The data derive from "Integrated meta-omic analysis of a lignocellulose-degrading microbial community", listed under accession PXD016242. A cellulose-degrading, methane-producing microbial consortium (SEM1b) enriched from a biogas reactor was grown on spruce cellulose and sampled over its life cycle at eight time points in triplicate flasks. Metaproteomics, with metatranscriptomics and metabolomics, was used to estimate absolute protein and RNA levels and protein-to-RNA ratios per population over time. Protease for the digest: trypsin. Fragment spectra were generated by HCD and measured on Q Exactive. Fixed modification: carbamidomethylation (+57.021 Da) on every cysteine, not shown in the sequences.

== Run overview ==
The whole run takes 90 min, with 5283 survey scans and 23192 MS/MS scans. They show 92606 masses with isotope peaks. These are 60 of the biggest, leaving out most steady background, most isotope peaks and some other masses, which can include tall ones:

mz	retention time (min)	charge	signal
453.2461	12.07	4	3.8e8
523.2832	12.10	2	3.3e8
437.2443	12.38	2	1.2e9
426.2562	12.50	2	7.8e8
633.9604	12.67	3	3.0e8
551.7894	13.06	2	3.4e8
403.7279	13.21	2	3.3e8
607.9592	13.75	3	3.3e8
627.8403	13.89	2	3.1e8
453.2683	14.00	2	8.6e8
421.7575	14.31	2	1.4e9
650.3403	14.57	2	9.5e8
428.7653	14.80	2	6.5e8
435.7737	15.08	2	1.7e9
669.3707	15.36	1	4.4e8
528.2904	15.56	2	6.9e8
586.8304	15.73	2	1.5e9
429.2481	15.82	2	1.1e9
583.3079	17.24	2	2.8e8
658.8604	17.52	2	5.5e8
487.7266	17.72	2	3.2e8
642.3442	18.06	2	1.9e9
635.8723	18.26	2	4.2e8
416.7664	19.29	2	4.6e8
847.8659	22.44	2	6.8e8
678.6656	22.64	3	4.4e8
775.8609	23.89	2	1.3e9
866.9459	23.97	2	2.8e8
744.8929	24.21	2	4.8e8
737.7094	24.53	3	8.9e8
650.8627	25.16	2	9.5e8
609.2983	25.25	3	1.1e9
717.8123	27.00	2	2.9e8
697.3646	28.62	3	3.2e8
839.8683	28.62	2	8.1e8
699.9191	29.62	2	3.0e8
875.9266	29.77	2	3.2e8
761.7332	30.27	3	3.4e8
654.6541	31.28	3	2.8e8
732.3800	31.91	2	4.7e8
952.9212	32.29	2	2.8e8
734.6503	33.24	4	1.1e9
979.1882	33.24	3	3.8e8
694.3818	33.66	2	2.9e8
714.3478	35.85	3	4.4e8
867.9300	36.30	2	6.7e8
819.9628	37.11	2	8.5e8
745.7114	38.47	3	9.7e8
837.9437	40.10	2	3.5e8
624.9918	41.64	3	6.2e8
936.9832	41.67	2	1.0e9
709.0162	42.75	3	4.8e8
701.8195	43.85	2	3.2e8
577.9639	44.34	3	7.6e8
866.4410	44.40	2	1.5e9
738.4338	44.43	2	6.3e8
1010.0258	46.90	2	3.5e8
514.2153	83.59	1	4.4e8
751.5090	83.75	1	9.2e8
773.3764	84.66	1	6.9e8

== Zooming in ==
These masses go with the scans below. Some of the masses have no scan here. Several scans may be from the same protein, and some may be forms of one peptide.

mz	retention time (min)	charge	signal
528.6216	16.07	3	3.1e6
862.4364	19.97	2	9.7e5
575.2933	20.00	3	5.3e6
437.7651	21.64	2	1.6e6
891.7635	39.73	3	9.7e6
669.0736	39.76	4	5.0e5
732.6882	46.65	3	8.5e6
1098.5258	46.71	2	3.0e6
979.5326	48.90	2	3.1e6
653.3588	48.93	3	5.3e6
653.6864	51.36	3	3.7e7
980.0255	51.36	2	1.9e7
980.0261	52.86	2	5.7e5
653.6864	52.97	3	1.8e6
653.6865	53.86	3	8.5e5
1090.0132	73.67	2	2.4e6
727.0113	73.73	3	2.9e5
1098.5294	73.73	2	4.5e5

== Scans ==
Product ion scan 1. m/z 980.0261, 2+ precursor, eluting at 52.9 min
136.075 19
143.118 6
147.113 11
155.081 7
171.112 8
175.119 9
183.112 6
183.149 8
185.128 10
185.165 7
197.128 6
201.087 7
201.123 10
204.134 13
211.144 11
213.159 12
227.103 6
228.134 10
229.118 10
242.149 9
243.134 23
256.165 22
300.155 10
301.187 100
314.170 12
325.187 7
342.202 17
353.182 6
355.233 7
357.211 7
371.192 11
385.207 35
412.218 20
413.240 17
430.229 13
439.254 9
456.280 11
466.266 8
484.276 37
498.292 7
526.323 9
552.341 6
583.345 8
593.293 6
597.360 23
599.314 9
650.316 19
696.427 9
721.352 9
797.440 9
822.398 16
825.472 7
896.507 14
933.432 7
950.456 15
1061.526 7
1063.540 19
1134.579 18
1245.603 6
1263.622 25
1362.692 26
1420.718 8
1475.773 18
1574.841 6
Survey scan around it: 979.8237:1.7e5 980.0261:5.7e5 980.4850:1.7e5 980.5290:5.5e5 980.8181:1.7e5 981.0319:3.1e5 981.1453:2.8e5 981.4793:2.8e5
Top hit: AALQ[Deamidated]VLVEAIQTAGYEPGK (0.99)
Protein: Enolase (eno, B5Y9E0, Coprothermobacter proteolyticus)
Explained peaks: [(136.075, "immonium Y"), (147.113, "y1"), (155.081, "internal PG"), (185.128, "internal AL"), (185.165, "internal VL-CO"), (201.087, "internal EA"), (201.123, "internal Q[Deamidated]V-CO"), (204.134, "y2"), (213.159, "internal VL"), (227.103, "internal EP"), (229.118, "internal Q[Deamidated]V"), (242.149, "internal IQ"), (243.134, "internal LQ[Deamidated]"), (256.165, "b3"), (300.155, "internal VEA"), (301.187, "y3"), (314.170, "internal ALQ[Deamidated]"), (342.202, "internal LQ[Deamidated]V"), (357.211, "a4"), (385.207, "b4"), (412.218, "y4-H2O"), (413.240, "internal ALQ[Deamidated]V"), (430.229, "y4"), (456.280, "a5"), (466.266, "b5-H2O"), (484.276, "b5"), (593.293, "y5"), (597.360, "b6"), (650.316, "y6"), (696.427, "b7"), (721.352, "y7"), (822.398, "y8"), (825.472, "b8"), (896.507, "b9"), (933.432, "y9-NH3"), (950.456, "y9"), (1063.540, "y10"), (1134.579, "y11"), (1245.603, "y12-H2O"), (1263.622, "y12"), (1362.692, "y13"), (1475.773, "y14"), (1574.841, "y15")]

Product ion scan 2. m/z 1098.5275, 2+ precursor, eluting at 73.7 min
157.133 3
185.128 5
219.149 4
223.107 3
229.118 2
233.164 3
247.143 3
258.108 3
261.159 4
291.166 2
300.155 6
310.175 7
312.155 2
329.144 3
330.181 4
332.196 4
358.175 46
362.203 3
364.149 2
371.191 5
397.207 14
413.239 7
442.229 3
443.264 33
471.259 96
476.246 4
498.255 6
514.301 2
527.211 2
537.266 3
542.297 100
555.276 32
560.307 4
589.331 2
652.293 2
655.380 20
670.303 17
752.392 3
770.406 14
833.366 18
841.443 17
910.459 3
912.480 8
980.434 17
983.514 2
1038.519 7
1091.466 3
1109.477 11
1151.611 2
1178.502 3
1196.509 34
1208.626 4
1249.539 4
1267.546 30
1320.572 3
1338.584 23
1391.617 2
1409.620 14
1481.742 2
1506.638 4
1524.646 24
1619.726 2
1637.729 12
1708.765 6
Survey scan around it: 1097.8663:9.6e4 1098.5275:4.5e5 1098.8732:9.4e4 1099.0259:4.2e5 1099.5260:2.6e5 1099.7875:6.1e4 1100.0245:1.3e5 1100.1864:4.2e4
Top hit: QVFLALDAAASEFYDGTSYK (0.99)
Protein: Enolase (eno, B5Y9E0, Coprothermobacter proteolyticus)
Explained peaks: [(157.133, "internal LA-CO"), (185.128, "internal LA"), (219.149, "internal VF-CO"), (229.118, "internal LD"), (233.164, "internal FL-CO"), (247.143, "internal VF"), (258.108, "internal DAA"), (261.159, "internal FL"), (300.155, "internal ALD"), (310.175, "y2"), (329.144, "internal DAAA"), (332.196, "internal FLA"), (358.175, "b3-NH3"), (364.149, "internal SEF"), (371.191, "internal ALDA"), (397.207, "y3"), (413.239, "internal LALD"), (471.259, "b4-NH3"), (498.255, "y4"), (527.211, "internal SEFY"), (537.266, "y5-H2O"), (542.297, "b5-NH3"), (555.276, "y5"), (652.293, "y6-H2O"), (655.380, "b6-NH3"), (670.303, "y6"), (770.406, "b7-NH3"), (833.366, "y7"), (841.443, "b8-NH3"), (912.480, "b9-NH3"), (980.434, "y8"), (983.514, "b10-NH3"), (1091.466, "y9-H2O"), (1109.477, "y9"), (1178.502, "y10-H2O"), (1196.509, "y10"), (1249.539, "y11-H2O"), (1267.546, "y11"), (1320.572, "y12-H2O"), (1338.584, "y12"), (1391.617, "y13-H2O"), (1409.620, "y13"), (1506.638, "y14-H2O"), (1524.646, "y14"), (1619.726, "y15-H2O"), (1637.729, "y15"), (1708.765, "y16")]

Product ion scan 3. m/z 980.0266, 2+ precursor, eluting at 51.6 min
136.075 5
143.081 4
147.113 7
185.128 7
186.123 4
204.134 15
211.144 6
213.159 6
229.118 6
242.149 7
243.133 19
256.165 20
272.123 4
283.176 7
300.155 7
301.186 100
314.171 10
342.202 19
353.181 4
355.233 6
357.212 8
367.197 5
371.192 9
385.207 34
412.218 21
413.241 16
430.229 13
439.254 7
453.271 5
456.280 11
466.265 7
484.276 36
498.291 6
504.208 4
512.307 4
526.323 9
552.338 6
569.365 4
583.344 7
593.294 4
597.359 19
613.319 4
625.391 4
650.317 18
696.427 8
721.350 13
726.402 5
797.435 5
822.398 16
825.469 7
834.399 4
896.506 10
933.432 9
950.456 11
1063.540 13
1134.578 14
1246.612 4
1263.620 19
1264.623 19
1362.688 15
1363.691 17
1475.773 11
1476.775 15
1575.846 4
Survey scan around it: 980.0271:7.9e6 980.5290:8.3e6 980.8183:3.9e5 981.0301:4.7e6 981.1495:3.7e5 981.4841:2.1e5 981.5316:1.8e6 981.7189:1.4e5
The same precursor as scan 1. Recurring here: scan 1's y7, y8, y9, y10, y11, y12, y13 and y14.
Top hit: AALQ[Deamidated]VLVEAIQTAGYEPGK (0.99)
Protein: Enolase (eno, B5Y9E0, Coprothermobacter proteolyticus)
Explained peaks: [(136.075, "immonium Y"), (143.081, "b2"), (147.113, "y1"), (185.128, "internal AL"), (186.123, "y2-H2O"), (204.134, "y2"), (213.159, "internal VL"), (229.118, "internal Q[Deamidated]V"), (242.149, "internal IQ"), (243.133, "internal LQ[Deamidated]"), (256.165, "b3"), (283.176, "y3-H2O"), (300.155, "internal VEA"), (301.186, "y3"), (314.171, "internal ALQ[Deamidated]"), (342.202, "internal LQ[Deamidated]V"), (357.212, "a4"), (367.197, "b4-H2O"), (385.207, "b4"), (412.218, "y4-H2O"), (413.241, "internal ALQ[Deamidated]V"), (430.229, "y4"), (456.280, "a5"), (466.265, "b5-H2O"), (484.276, "b5"), (569.365, "a6"), (593.294, "y5"), (597.359, "b6"), (650.317, "y6"), (696.427, "b7"), (721.350, "y7"), (822.398, "y8"), (825.469, "b8"), (896.506, "b9"), (933.432, "y9-NH3"), (950.456, "y9"), (1063.540, "y10"), (1134.578, "y11"), (1263.620, "y12"), (1264.623, "y12+i"), (1362.688, "y13"), (1363.691, "y13+i"), (1475.773, "y14"), (1476.775, "y14+i")]

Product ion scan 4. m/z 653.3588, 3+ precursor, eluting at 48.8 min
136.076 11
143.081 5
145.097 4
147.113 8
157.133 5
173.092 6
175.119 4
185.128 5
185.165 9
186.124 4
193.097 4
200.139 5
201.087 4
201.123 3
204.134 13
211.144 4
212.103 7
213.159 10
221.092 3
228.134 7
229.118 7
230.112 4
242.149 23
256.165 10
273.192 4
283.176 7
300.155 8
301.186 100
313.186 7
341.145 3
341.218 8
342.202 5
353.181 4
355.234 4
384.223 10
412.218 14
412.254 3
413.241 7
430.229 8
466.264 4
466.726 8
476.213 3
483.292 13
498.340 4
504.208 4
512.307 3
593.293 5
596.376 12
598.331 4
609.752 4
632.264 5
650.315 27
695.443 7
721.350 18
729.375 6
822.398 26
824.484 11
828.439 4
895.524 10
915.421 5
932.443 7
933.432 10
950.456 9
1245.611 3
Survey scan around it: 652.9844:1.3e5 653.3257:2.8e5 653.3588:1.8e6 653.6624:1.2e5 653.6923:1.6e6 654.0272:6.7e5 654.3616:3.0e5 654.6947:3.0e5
Compared with scan 1, the neutral mass is about 0.98 Da lighter. Shared peaks include scan 1's y2, y3, y4, y5, y6, y7, y8 and y9. Moved by the same mass: that scan's b4 to 384.223, b5 to 483.292, b6 to 596.376, b7 to 695.443, b8 to 824.484.
Top hit: AALQVLVEAIQTAGYEPGK (0.99)
Protein: Enolase (eno, B5Y9E0, Coprothermobacter proteolyticus)
Explained peaks: [(136.076, "immonium Y"), (143.081, "b2"), (145.097, "internal TA-CO"), (147.113, "y1"), (157.133, "internal AL-CO"), (173.092, "internal TA"), (185.128, "internal AL"), (185.165, "internal VL-CO"), (186.124, "y2-H2O"), (193.097, "internal GY-CO"), (200.139, "internal QV-CO"), (201.087, "internal EA"), (201.123, "internal VE-CO"), (204.134, "y2"), (212.103, "internal QT-H2O"), (213.159, "internal VL"), (221.092, "internal GY"), (228.134, "internal QV"), (229.118, "internal VE"), (230.112, "internal QT"), (242.149, "internal LQ"), (256.165, "b3"), (283.176, "y3-H2O"), (300.155, "internal VEA"), (301.186, "y3"), (313.186, "internal ALQ"), (341.218, "internal LQV"), (342.202, "internal LVE"), (384.223, "b4"), (412.218, "y4-H2O"), (412.254, "internal ALQV"), (413.241, "internal LVEA"), (430.229, "y4"), (466.264, "b5-NH3"), (466.726, "y9-H2O²⁺"), (483.292, "b5"), (593.293, "y5"), (596.376, "b6"), (650.315, "y6"), (695.443, "b7"), (721.350, "y7"), (822.398, "y8"), (824.484, "b8"), (895.524, "b9"), (932.443, "y9-H2O"), (933.432, "y9-NH3"), (950.456, "y9"), (1245.611, "y12-H2O")]

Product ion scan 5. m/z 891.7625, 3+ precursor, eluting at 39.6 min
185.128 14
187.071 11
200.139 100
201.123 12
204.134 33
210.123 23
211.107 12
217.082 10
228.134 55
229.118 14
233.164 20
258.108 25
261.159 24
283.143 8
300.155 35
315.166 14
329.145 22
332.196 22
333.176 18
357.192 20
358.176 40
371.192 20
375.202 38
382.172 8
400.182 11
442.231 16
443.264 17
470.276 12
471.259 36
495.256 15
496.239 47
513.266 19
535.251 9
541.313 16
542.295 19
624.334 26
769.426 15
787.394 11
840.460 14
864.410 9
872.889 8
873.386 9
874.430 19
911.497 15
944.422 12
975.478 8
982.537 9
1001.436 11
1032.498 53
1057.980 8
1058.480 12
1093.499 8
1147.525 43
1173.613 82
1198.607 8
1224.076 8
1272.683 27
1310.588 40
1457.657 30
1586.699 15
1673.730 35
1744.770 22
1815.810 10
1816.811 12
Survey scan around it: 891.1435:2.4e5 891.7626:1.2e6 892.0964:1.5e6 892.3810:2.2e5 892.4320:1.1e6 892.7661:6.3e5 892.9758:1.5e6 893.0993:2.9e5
Relative to scan 2, the neutral mass is about 477.23 Da heavier. Moved by the same mass: scan 2's y2 to 787.394 (y6 here), y3 to 874.430 (y7 here), y4 to 975.478 (y8 here), y5 to 1032.498 (y9 here), y6 to 1147.525 (y10 here).
Top hit: QVFLALDAAASEFYDGTSYKYEGK (0.99)
Protein: Enolase (eno, B5Y9E0, Coprothermobacter proteolyticus)
Explained peaks: [(185.128, "internal LA"), (187.071, "internal DA"), (200.139, "a2"), (201.123, "internal LD-CO"), (204.134, "y2"), (210.123, "b2-H2O"), (211.107, "b2-NH3"), (217.082, "internal SE"), (228.134, "b2"), (229.118, "internal LD"), (233.164, "internal FL-CO"), (258.108, "internal DAA"), (261.159, "internal FL"), (300.155, "internal ALD"), (315.166, "y3-H2O"), (329.145, "internal DAAA"), (332.196, "internal FLA"), (333.176, "y3"), (357.192, "b3-H2O"), (358.176, "b3-NH3"), (371.192, "internal ALDA"), (375.202, "b3"), (470.276, "b4-H2O"), (471.259, "b4-NH3"), (496.239, "y4"), (541.313, "b5-H2O"), (542.295, "b5-NH3"), (624.334, "y5"), (769.426, "b7-H2O"), (787.394, "y6"), (840.460, "b8-H2O"), (872.889, "y15²⁺"), (873.386, "y15²⁺+i"), (874.430, "y7"), (911.497, "b9-H2O"), (975.478, "y8"), (982.537, "b10-H2O"), (1001.436, "y18²⁺"), (1032.498, "y9"), (1057.980, "y19²⁺"), (1058.480, "y19²⁺+i"), (1093.499, "y20²⁺"), (1147.525, "y10"), (1198.607, "b12-H2O"), (1310.588, "y11"), (1457.657, "y12"), (1586.699, "y13"), (1673.730, "y14"), (1744.770, "y15"), (1815.810, "y16"), (1816.811, "y16+i")]

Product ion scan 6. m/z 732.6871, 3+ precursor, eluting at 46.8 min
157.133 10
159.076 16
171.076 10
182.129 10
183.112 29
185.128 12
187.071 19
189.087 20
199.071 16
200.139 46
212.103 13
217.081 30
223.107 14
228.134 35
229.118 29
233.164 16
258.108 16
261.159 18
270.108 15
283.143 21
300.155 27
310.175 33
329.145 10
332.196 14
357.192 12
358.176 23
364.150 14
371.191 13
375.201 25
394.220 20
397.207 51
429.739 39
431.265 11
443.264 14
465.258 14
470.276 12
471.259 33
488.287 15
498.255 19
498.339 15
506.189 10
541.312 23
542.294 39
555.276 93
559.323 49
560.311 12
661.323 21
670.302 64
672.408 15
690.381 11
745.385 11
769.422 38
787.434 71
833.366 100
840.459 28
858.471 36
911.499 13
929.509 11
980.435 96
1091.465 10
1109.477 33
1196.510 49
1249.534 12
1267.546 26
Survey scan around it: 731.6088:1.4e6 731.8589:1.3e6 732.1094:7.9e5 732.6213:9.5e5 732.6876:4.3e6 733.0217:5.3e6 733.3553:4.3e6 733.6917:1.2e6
Same neutral mass as scan 2, in a different charge state, but 27 min earlier. Recurring here: that scan's y4, y5, y6, y7, y8, y9, y10 and y11.
Top hit: QVFLALDAAASEFYDGTSYK (0.99)
Protein: Enolase (eno, B5Y9E0, Coprothermobacter proteolyticus)
Explained peaks: [(157.133, "internal LA-CO"), (159.076, "internal AS"), (171.076, "internal TS-H2O"), (185.128, "internal LA"), (187.071, "internal DA"), (189.087, "internal TS"), (199.071, "internal SE-H2O"), (200.139, "a2"), (217.081, "internal SE"), (228.134, "b2"), (229.118, "internal LD"), (233.164, "internal FL-CO"), (258.108, "internal DAA"), (261.159, "internal FL"), (300.155, "internal ALD"), (310.175, "y2"), (329.145, "internal DAAA"), (332.196, "internal FLA"), (357.192, "b3-H2O"), (358.176, "b3-NH3"), (364.150, "internal SEF"), (371.191, "internal ALDA"), (375.201, "b3"), (397.207, "y3"), (431.265, "internal VFLA"), (470.276, "b4-H2O"), (471.259, "b4-NH3"), (488.287, "b4"), (498.255, "y4"), (541.312, "b5-H2O"), (542.294, "b5-NH3"), (555.276, "y5"), (559.323, "b5"), (670.302, "y6"), (672.408, "b6"), (769.422, "b7-H2O"), (787.434, "b7"), (833.366, "y7"), (840.459, "b8-H2O"), (858.471, "b8"), (911.499, "b9-H2O"), (929.509, "b9"), (980.435, "y8"), (1091.465, "y9-H2O"), (1109.477, "y9"), (1196.510, "y10"), (1249.534, "y11-H2O"), (1267.546, "y11")]

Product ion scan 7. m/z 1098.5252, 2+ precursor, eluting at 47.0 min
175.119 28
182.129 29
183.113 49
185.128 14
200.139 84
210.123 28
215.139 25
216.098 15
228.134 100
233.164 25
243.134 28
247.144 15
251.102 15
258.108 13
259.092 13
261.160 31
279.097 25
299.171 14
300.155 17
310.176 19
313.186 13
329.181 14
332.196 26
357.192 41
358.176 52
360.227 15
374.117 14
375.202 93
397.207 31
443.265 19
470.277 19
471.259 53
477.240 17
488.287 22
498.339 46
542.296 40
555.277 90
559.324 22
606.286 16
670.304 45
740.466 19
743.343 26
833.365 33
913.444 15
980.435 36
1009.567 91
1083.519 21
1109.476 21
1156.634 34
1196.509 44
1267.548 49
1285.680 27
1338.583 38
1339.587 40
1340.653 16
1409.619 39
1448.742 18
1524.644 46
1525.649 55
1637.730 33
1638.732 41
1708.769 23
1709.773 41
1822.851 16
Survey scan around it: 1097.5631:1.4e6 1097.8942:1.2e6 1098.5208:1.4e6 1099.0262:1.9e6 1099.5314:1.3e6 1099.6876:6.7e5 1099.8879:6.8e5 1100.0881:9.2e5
Same neutral mass as scan 6, in a different charge state and at about the same time. Shared peaks include scan 6's y3, y5, y6, y7, y8, y9, y10 and y11.
Top hit: QVFLALDAAASEFYDGTSYK (0.99)
Protein: Enolase (eno, B5Y9E0, Coprothermobacter proteolyticus)
Explained peaks: [(185.128, "internal LA"), (200.139, "a2"), (210.123, "b2-H2O"), (228.134, "b2"), (233.164, "internal FL-CO"), (247.144, "internal VF"), (251.102, "internal SY"), (258.108, "internal DAA"), (261.160, "internal FL"), (279.097, "internal YD"), (300.155, "internal ALD"), (310.176, "y2"), (332.196, "internal FLA"), (357.192, "b3-H2O"), (358.176, "b3-NH3"), (360.227, "internal VFL"), (375.202, "b3"), (397.207, "y3"), (470.277, "b4-H2O"), (471.259, "b4-NH3"), (488.287, "b4"), (542.296, "b5-NH3"), (555.277, "y5"), (559.324, "b5"), (670.304, "y6"), (833.365, "y7"), (980.435, "y8"), (1109.476, "y9"), (1196.509, "y10"), (1267.548, "y11"), (1338.583, "y12"), (1339.587, "y12+i"), (1409.619, "y13"), (1524.644, "y14"), (1525.649, "y14+i"), (1637.730, "y15"), (1638.732, "y15+i"), (1708.769, "y16"), (1709.773, "y16+i")]

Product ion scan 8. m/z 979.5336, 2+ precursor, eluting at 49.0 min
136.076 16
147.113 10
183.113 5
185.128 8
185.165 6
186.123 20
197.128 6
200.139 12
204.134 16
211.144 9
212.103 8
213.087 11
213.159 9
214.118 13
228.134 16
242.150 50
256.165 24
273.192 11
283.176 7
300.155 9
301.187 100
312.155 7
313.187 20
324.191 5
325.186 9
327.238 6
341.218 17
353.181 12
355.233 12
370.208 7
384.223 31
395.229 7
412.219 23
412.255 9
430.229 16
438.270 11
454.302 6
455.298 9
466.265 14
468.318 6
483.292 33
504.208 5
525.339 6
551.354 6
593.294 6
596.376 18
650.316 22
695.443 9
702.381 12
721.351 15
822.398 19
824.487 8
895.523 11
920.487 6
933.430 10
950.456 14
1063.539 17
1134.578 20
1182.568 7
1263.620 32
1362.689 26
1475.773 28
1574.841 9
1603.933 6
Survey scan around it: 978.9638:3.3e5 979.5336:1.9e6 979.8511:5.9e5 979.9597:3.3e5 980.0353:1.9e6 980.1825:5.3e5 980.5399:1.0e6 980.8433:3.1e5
The same neutral mass as scan 4, at another charge and at about the same time. Recurring here: scan 4's y2, y3, y4, y5, y6, y7, y8 and y9.
Top hit: AALQVLVEAIQTAGYEPGK (0.99)
Protein: Enolase (eno, B5Y9E0, Coprothermobacter proteolyticus)
Explained peaks: [(136.076, "immonium Y"), (147.113, "y1"), (185.128, "internal AL"), (185.165, "internal VL-CO"), (186.123, "y2-H2O"), (200.139, "internal QV-CO"), (204.134, "y2"), (213.159, "internal VL"), (228.134, "internal QV"), (242.150, "internal LQ"), (256.165, "b3"), (283.176, "y3-H2O"), (300.155, "internal VEA"), (301.187, "y3"), (313.187, "internal ALQ"), (341.218, "internal LQV"), (384.223, "b4"), (412.219, "y4-H2O"), (412.255, "internal ALQV"), (430.229, "y4"), (454.302, "internal LQVL"), (455.298, "a5"), (466.265, "b5-NH3"), (483.292, "b5"), (593.294, "y5"), (596.376, "b6"), (650.316, "y6"), (695.443, "b7"), (721.351, "y7"), (822.398, "y8"), (824.487, "b8"), (895.523, "b9"), (933.430, "y9-NH3"), (950.456, "y9"), (1063.539, "y10"), (1134.578, "y11"), (1263.620, "y12"), (1362.689, "y13"), (1475.773, "y14"), (1574.841, "y15")]

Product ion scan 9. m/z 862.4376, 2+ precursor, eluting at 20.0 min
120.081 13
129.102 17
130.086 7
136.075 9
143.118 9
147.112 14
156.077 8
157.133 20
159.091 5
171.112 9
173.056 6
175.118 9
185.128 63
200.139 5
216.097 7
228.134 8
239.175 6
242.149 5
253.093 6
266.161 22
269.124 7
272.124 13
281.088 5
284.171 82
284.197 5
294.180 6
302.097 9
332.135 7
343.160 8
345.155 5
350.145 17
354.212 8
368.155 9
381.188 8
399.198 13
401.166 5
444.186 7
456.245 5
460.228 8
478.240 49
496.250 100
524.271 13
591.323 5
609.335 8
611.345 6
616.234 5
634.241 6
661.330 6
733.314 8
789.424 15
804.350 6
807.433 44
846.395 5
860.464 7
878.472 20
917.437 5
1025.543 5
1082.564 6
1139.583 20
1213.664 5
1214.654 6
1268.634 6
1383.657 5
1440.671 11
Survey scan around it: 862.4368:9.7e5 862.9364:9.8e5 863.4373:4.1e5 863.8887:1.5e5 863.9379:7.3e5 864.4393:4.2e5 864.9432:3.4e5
Top hit: IAVGDEGGFAPTLPN[Deamidated]HK (0.99)
Protein: Enolase (eno, B5Y9E0, Coprothermobacter proteolyticus)
Explained peaks: [(120.081, "immonium F"), (129.102, "y1-H2O"), (130.086, "y1-NH3"), (143.118, "internal AV-CO"), (147.112, "y1"), (157.133, "a2"), (171.112, "internal AV"), (173.056, "internal GD"), (185.128, "b2"), (228.134, "internal AVG"), (253.093, "internal N[Deamidated]H"), (266.161, "y2-H2O"), (272.124, "internal VGD"), (284.171, "y2"), (284.197, "b3"), (302.097, "internal GDE"), (343.160, "internal AVGD"), (350.145, "internal PN[Deamidated]H"), (381.188, "y3-H2O"), (399.198, "y3"), (401.166, "internal VGDE"), (456.245, "b5"), (478.240, "y4-H2O"), (496.250, "y4"), (524.271, "internal PTLPN[Deamidated]"), (609.335, "y5"), (661.330, "internal PTLPN[Deamidated]H"), (789.424, "y7-H2O"), (807.433, "y7"), (846.395, "b9"), (860.464, "y8-H2O"), (878.472, "y8"), (917.437, "b10"), (1025.543, "y9"), (1082.564, "y10"), (1139.583, "y11"), (1268.634, "y12"), (1383.657, "y13"), (1440.671, "y14")]

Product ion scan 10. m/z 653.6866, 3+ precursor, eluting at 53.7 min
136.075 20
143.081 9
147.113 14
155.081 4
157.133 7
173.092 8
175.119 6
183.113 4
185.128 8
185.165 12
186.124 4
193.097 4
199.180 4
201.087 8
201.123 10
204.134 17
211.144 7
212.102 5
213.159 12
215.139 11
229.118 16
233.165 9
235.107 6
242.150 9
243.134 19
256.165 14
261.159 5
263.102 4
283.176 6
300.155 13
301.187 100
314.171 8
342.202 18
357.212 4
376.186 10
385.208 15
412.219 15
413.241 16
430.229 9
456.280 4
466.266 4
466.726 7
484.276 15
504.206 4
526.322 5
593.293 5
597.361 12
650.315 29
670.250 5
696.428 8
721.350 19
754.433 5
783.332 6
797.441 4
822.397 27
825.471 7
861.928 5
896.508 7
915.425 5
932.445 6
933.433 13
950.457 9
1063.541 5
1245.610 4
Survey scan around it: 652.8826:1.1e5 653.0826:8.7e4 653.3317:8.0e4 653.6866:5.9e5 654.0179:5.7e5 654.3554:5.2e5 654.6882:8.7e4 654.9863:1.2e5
The same neutral mass as scan 1, in a different charge state. The peaks in common include that scan's y3, y4, y5, y6, y7, y8, y9 and y10.
Top hit: AALQ[Deamidated]VLVEAIQTAGYEPGK (0.99)
Protein: Enolase (eno, B5Y9E0, Coprothermobacter proteolyticus)
Explained peaks: [(136.075, "immonium Y"), (143.081, "b2"), (147.113, "y1"), (155.081, "internal PG"), (157.133, "internal AL-CO"), (173.092, "internal TA"), (185.128, "internal AL"), (185.165, "internal VL-CO"), (186.124, "y2-H2O"), (201.087, "internal EA"), (201.123, "internal Q[Deamidated]V-CO"), (204.134, "y2"), (213.159, "internal VL"), (215.139, "internal LQ[Deamidated]-CO"), (229.118, "internal Q[Deamidated]V"), (242.150, "internal IQ"), (243.134, "internal LQ[Deamidated]"), (256.165, "b3"), (283.176, "y3-H2O"), (300.155, "internal VEA"), (301.187, "y3"), (314.171, "internal ALQ[Deamidated]"), (342.202, "internal LQ[Deamidated]V"), (357.212, "a4"), (385.208, "b4"), (412.219, "y4-H2O"), (413.241, "internal ALQ[Deamidated]V"), (430.229, "y4"), (456.280, "a5"), (466.266, "b5-H2O"), (466.726, "y9-H2O²⁺"), (484.276, "b5"), (593.293, "y5"), (597.361, "b6"), (650.315, "y6"), (696.428, "b7"), (721.350, "y7"), (822.397, "y8"), (825.471, "b8"), (896.508, "b9"), (932.445, "y9-H2O"), (933.433, "y9-NH3"), (950.457, "y9"), (1063.541, "y10"), (1245.610, "y12-H2O")]

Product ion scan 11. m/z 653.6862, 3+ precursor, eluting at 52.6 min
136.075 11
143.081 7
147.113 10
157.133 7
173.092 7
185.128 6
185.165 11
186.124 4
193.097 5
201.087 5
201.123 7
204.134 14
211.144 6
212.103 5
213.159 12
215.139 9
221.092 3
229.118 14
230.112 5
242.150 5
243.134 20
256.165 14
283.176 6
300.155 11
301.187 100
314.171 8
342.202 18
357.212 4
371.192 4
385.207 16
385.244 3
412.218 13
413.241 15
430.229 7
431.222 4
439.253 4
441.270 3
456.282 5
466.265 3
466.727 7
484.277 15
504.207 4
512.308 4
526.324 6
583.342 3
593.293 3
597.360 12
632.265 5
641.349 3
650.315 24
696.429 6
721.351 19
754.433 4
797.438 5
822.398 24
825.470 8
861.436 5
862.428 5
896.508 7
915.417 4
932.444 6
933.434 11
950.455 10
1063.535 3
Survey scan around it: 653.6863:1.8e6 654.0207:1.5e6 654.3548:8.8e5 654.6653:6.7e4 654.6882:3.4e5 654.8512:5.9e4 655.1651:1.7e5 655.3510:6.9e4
Same neutral mass as scan 1, in a different charge state and at about the same time. The peaks in common include that scan's y3, y4, y5, y6, y7, y8, y9 and y10.
Top hit: AALQ[Deamidated]VLVEAIQTAGYEPGK (0.99)
Protein: Enolase (eno, B5Y9E0, Coprothermobacter proteolyticus)
Explained peaks: [(136.075, "immonium Y"), (143.081, "b2"), (147.113, "y1"), (157.133, "internal AL-CO"), (173.092, "internal TA"), (185.128, "internal AL"), (185.165, "internal VL-CO"), (186.124, "y2-H2O"), (193.097, "internal GY-CO"), (201.087, "internal EA"), (201.123, "internal Q[Deamidated]V-CO"), (204.134, "y2"), (212.103, "internal QT-H2O"), (213.159, "internal VL"), (215.139, "internal LQ[Deamidated]-CO"), (221.092, "internal GY"), (229.118, "internal Q[Deamidated]V"), (230.112, "internal QT"), (242.150, "internal IQ"), (243.134, "internal LQ[Deamidated]"), (256.165, "b3"), (283.176, "y3-H2O"), (300.155, "internal VEA"), (301.187, "y3"), (314.171, "internal ALQ[Deamidated]"), (342.202, "internal LQ[Deamidated]V"), (357.212, "a4"), (385.207, "b4"), (412.218, "y4-H2O"), (413.241, "internal ALQ[Deamidated]V"), (430.229, "y4"), (441.270, "internal Q[Deamidated]VLV"), (456.282, "a5"), (466.265, "b5-H2O"), (466.727, "y9-H2O²⁺"), (484.277, "b5"), (593.293, "y5"), (597.360, "b6"), (650.315, "y6"), (696.429, "b7"), (721.351, "y7"), (822.398, "y8"), (825.470, "b8"), (896.508, "b9"), (932.444, "y9-H2O"), (933.434, "y9-NH3"), (950.455, "y9"), (1063.535, "y10")]

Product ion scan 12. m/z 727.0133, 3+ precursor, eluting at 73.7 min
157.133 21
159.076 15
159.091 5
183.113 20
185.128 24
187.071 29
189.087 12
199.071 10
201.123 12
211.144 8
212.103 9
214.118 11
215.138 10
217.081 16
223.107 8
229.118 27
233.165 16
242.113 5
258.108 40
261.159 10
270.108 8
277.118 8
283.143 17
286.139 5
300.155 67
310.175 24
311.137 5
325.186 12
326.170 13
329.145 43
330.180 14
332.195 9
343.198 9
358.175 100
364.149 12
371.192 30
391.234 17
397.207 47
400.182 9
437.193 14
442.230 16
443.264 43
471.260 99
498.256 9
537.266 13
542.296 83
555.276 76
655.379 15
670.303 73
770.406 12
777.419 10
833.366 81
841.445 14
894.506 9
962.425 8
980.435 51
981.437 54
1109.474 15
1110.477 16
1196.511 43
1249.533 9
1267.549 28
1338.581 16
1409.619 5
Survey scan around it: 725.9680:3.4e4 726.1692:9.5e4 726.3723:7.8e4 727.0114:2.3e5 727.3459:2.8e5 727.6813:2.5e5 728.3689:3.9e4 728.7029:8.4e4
Relative to scan 7, the neutral mass is about 17.02 Da lighter. Recurring here: that scan's y6, y7, y8, y9, y10, y11, y12 and y13. Moved by the same mass: scan 7's b3 to 358.175, b4 to 471.260, b5 to 542.296.
Top hit: [Gln->pyro-Glu]-QVFLALDAAASEFYDGTSYK (0.99)
Protein: Enolase (eno, B5Y9E0, Coprothermobacter proteolyticus)
Explained peaks: [(157.133, "internal LA-CO"), (159.076, "internal AS"), (183.113, "a2"), (185.128, "internal LA"), (187.071, "internal DA"), (189.087, "internal TS"), (199.071, "internal SE-H2O"), (201.123, "internal LD-CO"), (214.118, "internal AAA"), (217.081, "internal SE"), (229.118, "internal LD"), (233.165, "internal FL-CO"), (258.108, "internal DAA"), (261.159, "internal FL"), (277.118, "internal EF"), (283.143, "internal FY-CO"), (300.155, "internal ALD"), (310.175, "y2"), (311.137, "internal FY"), (329.145, "internal DAAA"), (330.180, "a3"), (332.195, "internal FLA"), (358.175, "b3"), (364.149, "internal SEF"), (371.192, "internal ALDA"), (397.207, "y3"), (443.264, "a4"), (471.260, "b4"), (498.256, "y4"), (537.266, "y5-H2O"), (542.296, "b5"), (555.276, "y5"), (655.379, "b6"), (670.303, "y6"), (770.406, "b7"), (833.366, "y7"), (841.445, "b8"), (962.425, "y8-H2O"), (980.435, "y8"), (981.437, "y8+i"), (1109.474, "y9"), (1110.477, "y9+i"), (1196.511, "y10"), (1249.533, "y11-H2O"), (1267.549, "y11"), (1338.581, "y12"), (1409.619, "y13")]

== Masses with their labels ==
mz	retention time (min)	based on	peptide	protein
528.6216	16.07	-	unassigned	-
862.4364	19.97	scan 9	IAVGDEGGFAPTLPN[Deamidated]HK	eno
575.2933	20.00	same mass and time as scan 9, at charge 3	IAVGDEGGFAPTLPN[Deamidated]HK	eno
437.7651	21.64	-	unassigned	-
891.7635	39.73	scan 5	QVFLALDAAASEFYDGTSYKYEGK	eno
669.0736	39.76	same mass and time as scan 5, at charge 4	QVFLALDAAASEFYDGTSYKYEGK	eno
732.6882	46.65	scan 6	QVFLALDAAASEFYDGTSYK	eno
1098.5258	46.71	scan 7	QVFLALDAAASEFYDGTSYK	eno
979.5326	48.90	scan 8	AALQVLVEAIQTAGYEPGK	eno
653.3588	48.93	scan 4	AALQVLVEAIQTAGYEPGK	eno
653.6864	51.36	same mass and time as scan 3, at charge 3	AALQ[Deamidated]VLVEAIQTAGYEPGK	eno
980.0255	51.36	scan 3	AALQ[Deamidated]VLVEAIQTAGYEPGK	eno
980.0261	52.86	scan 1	AALQ[Deamidated]VLVEAIQTAGYEPGK	eno
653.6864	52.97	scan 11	AALQ[Deamidated]VLVEAIQTAGYEPGK	eno
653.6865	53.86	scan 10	AALQ[Deamidated]VLVEAIQTAGYEPGK	eno
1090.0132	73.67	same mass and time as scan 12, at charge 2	[Gln->pyro-Glu]-QVFLALDAAASEFYDGTSYK	eno
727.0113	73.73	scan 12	[Gln->pyro-Glu]-QVFLALDAAASEFYDGTSYK	eno
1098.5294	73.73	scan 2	QVFLALDAAASEFYDGTSYK	eno

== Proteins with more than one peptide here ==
- Scans 1, 2, 3, 4, 5, 6, 7, 8, 9, 10, 11 and 12: 4 peptides of Enolase (eno, B5Y9E0, Coprothermobacter proteolyticus). These scans cover residues 204-263 of its 432 residues.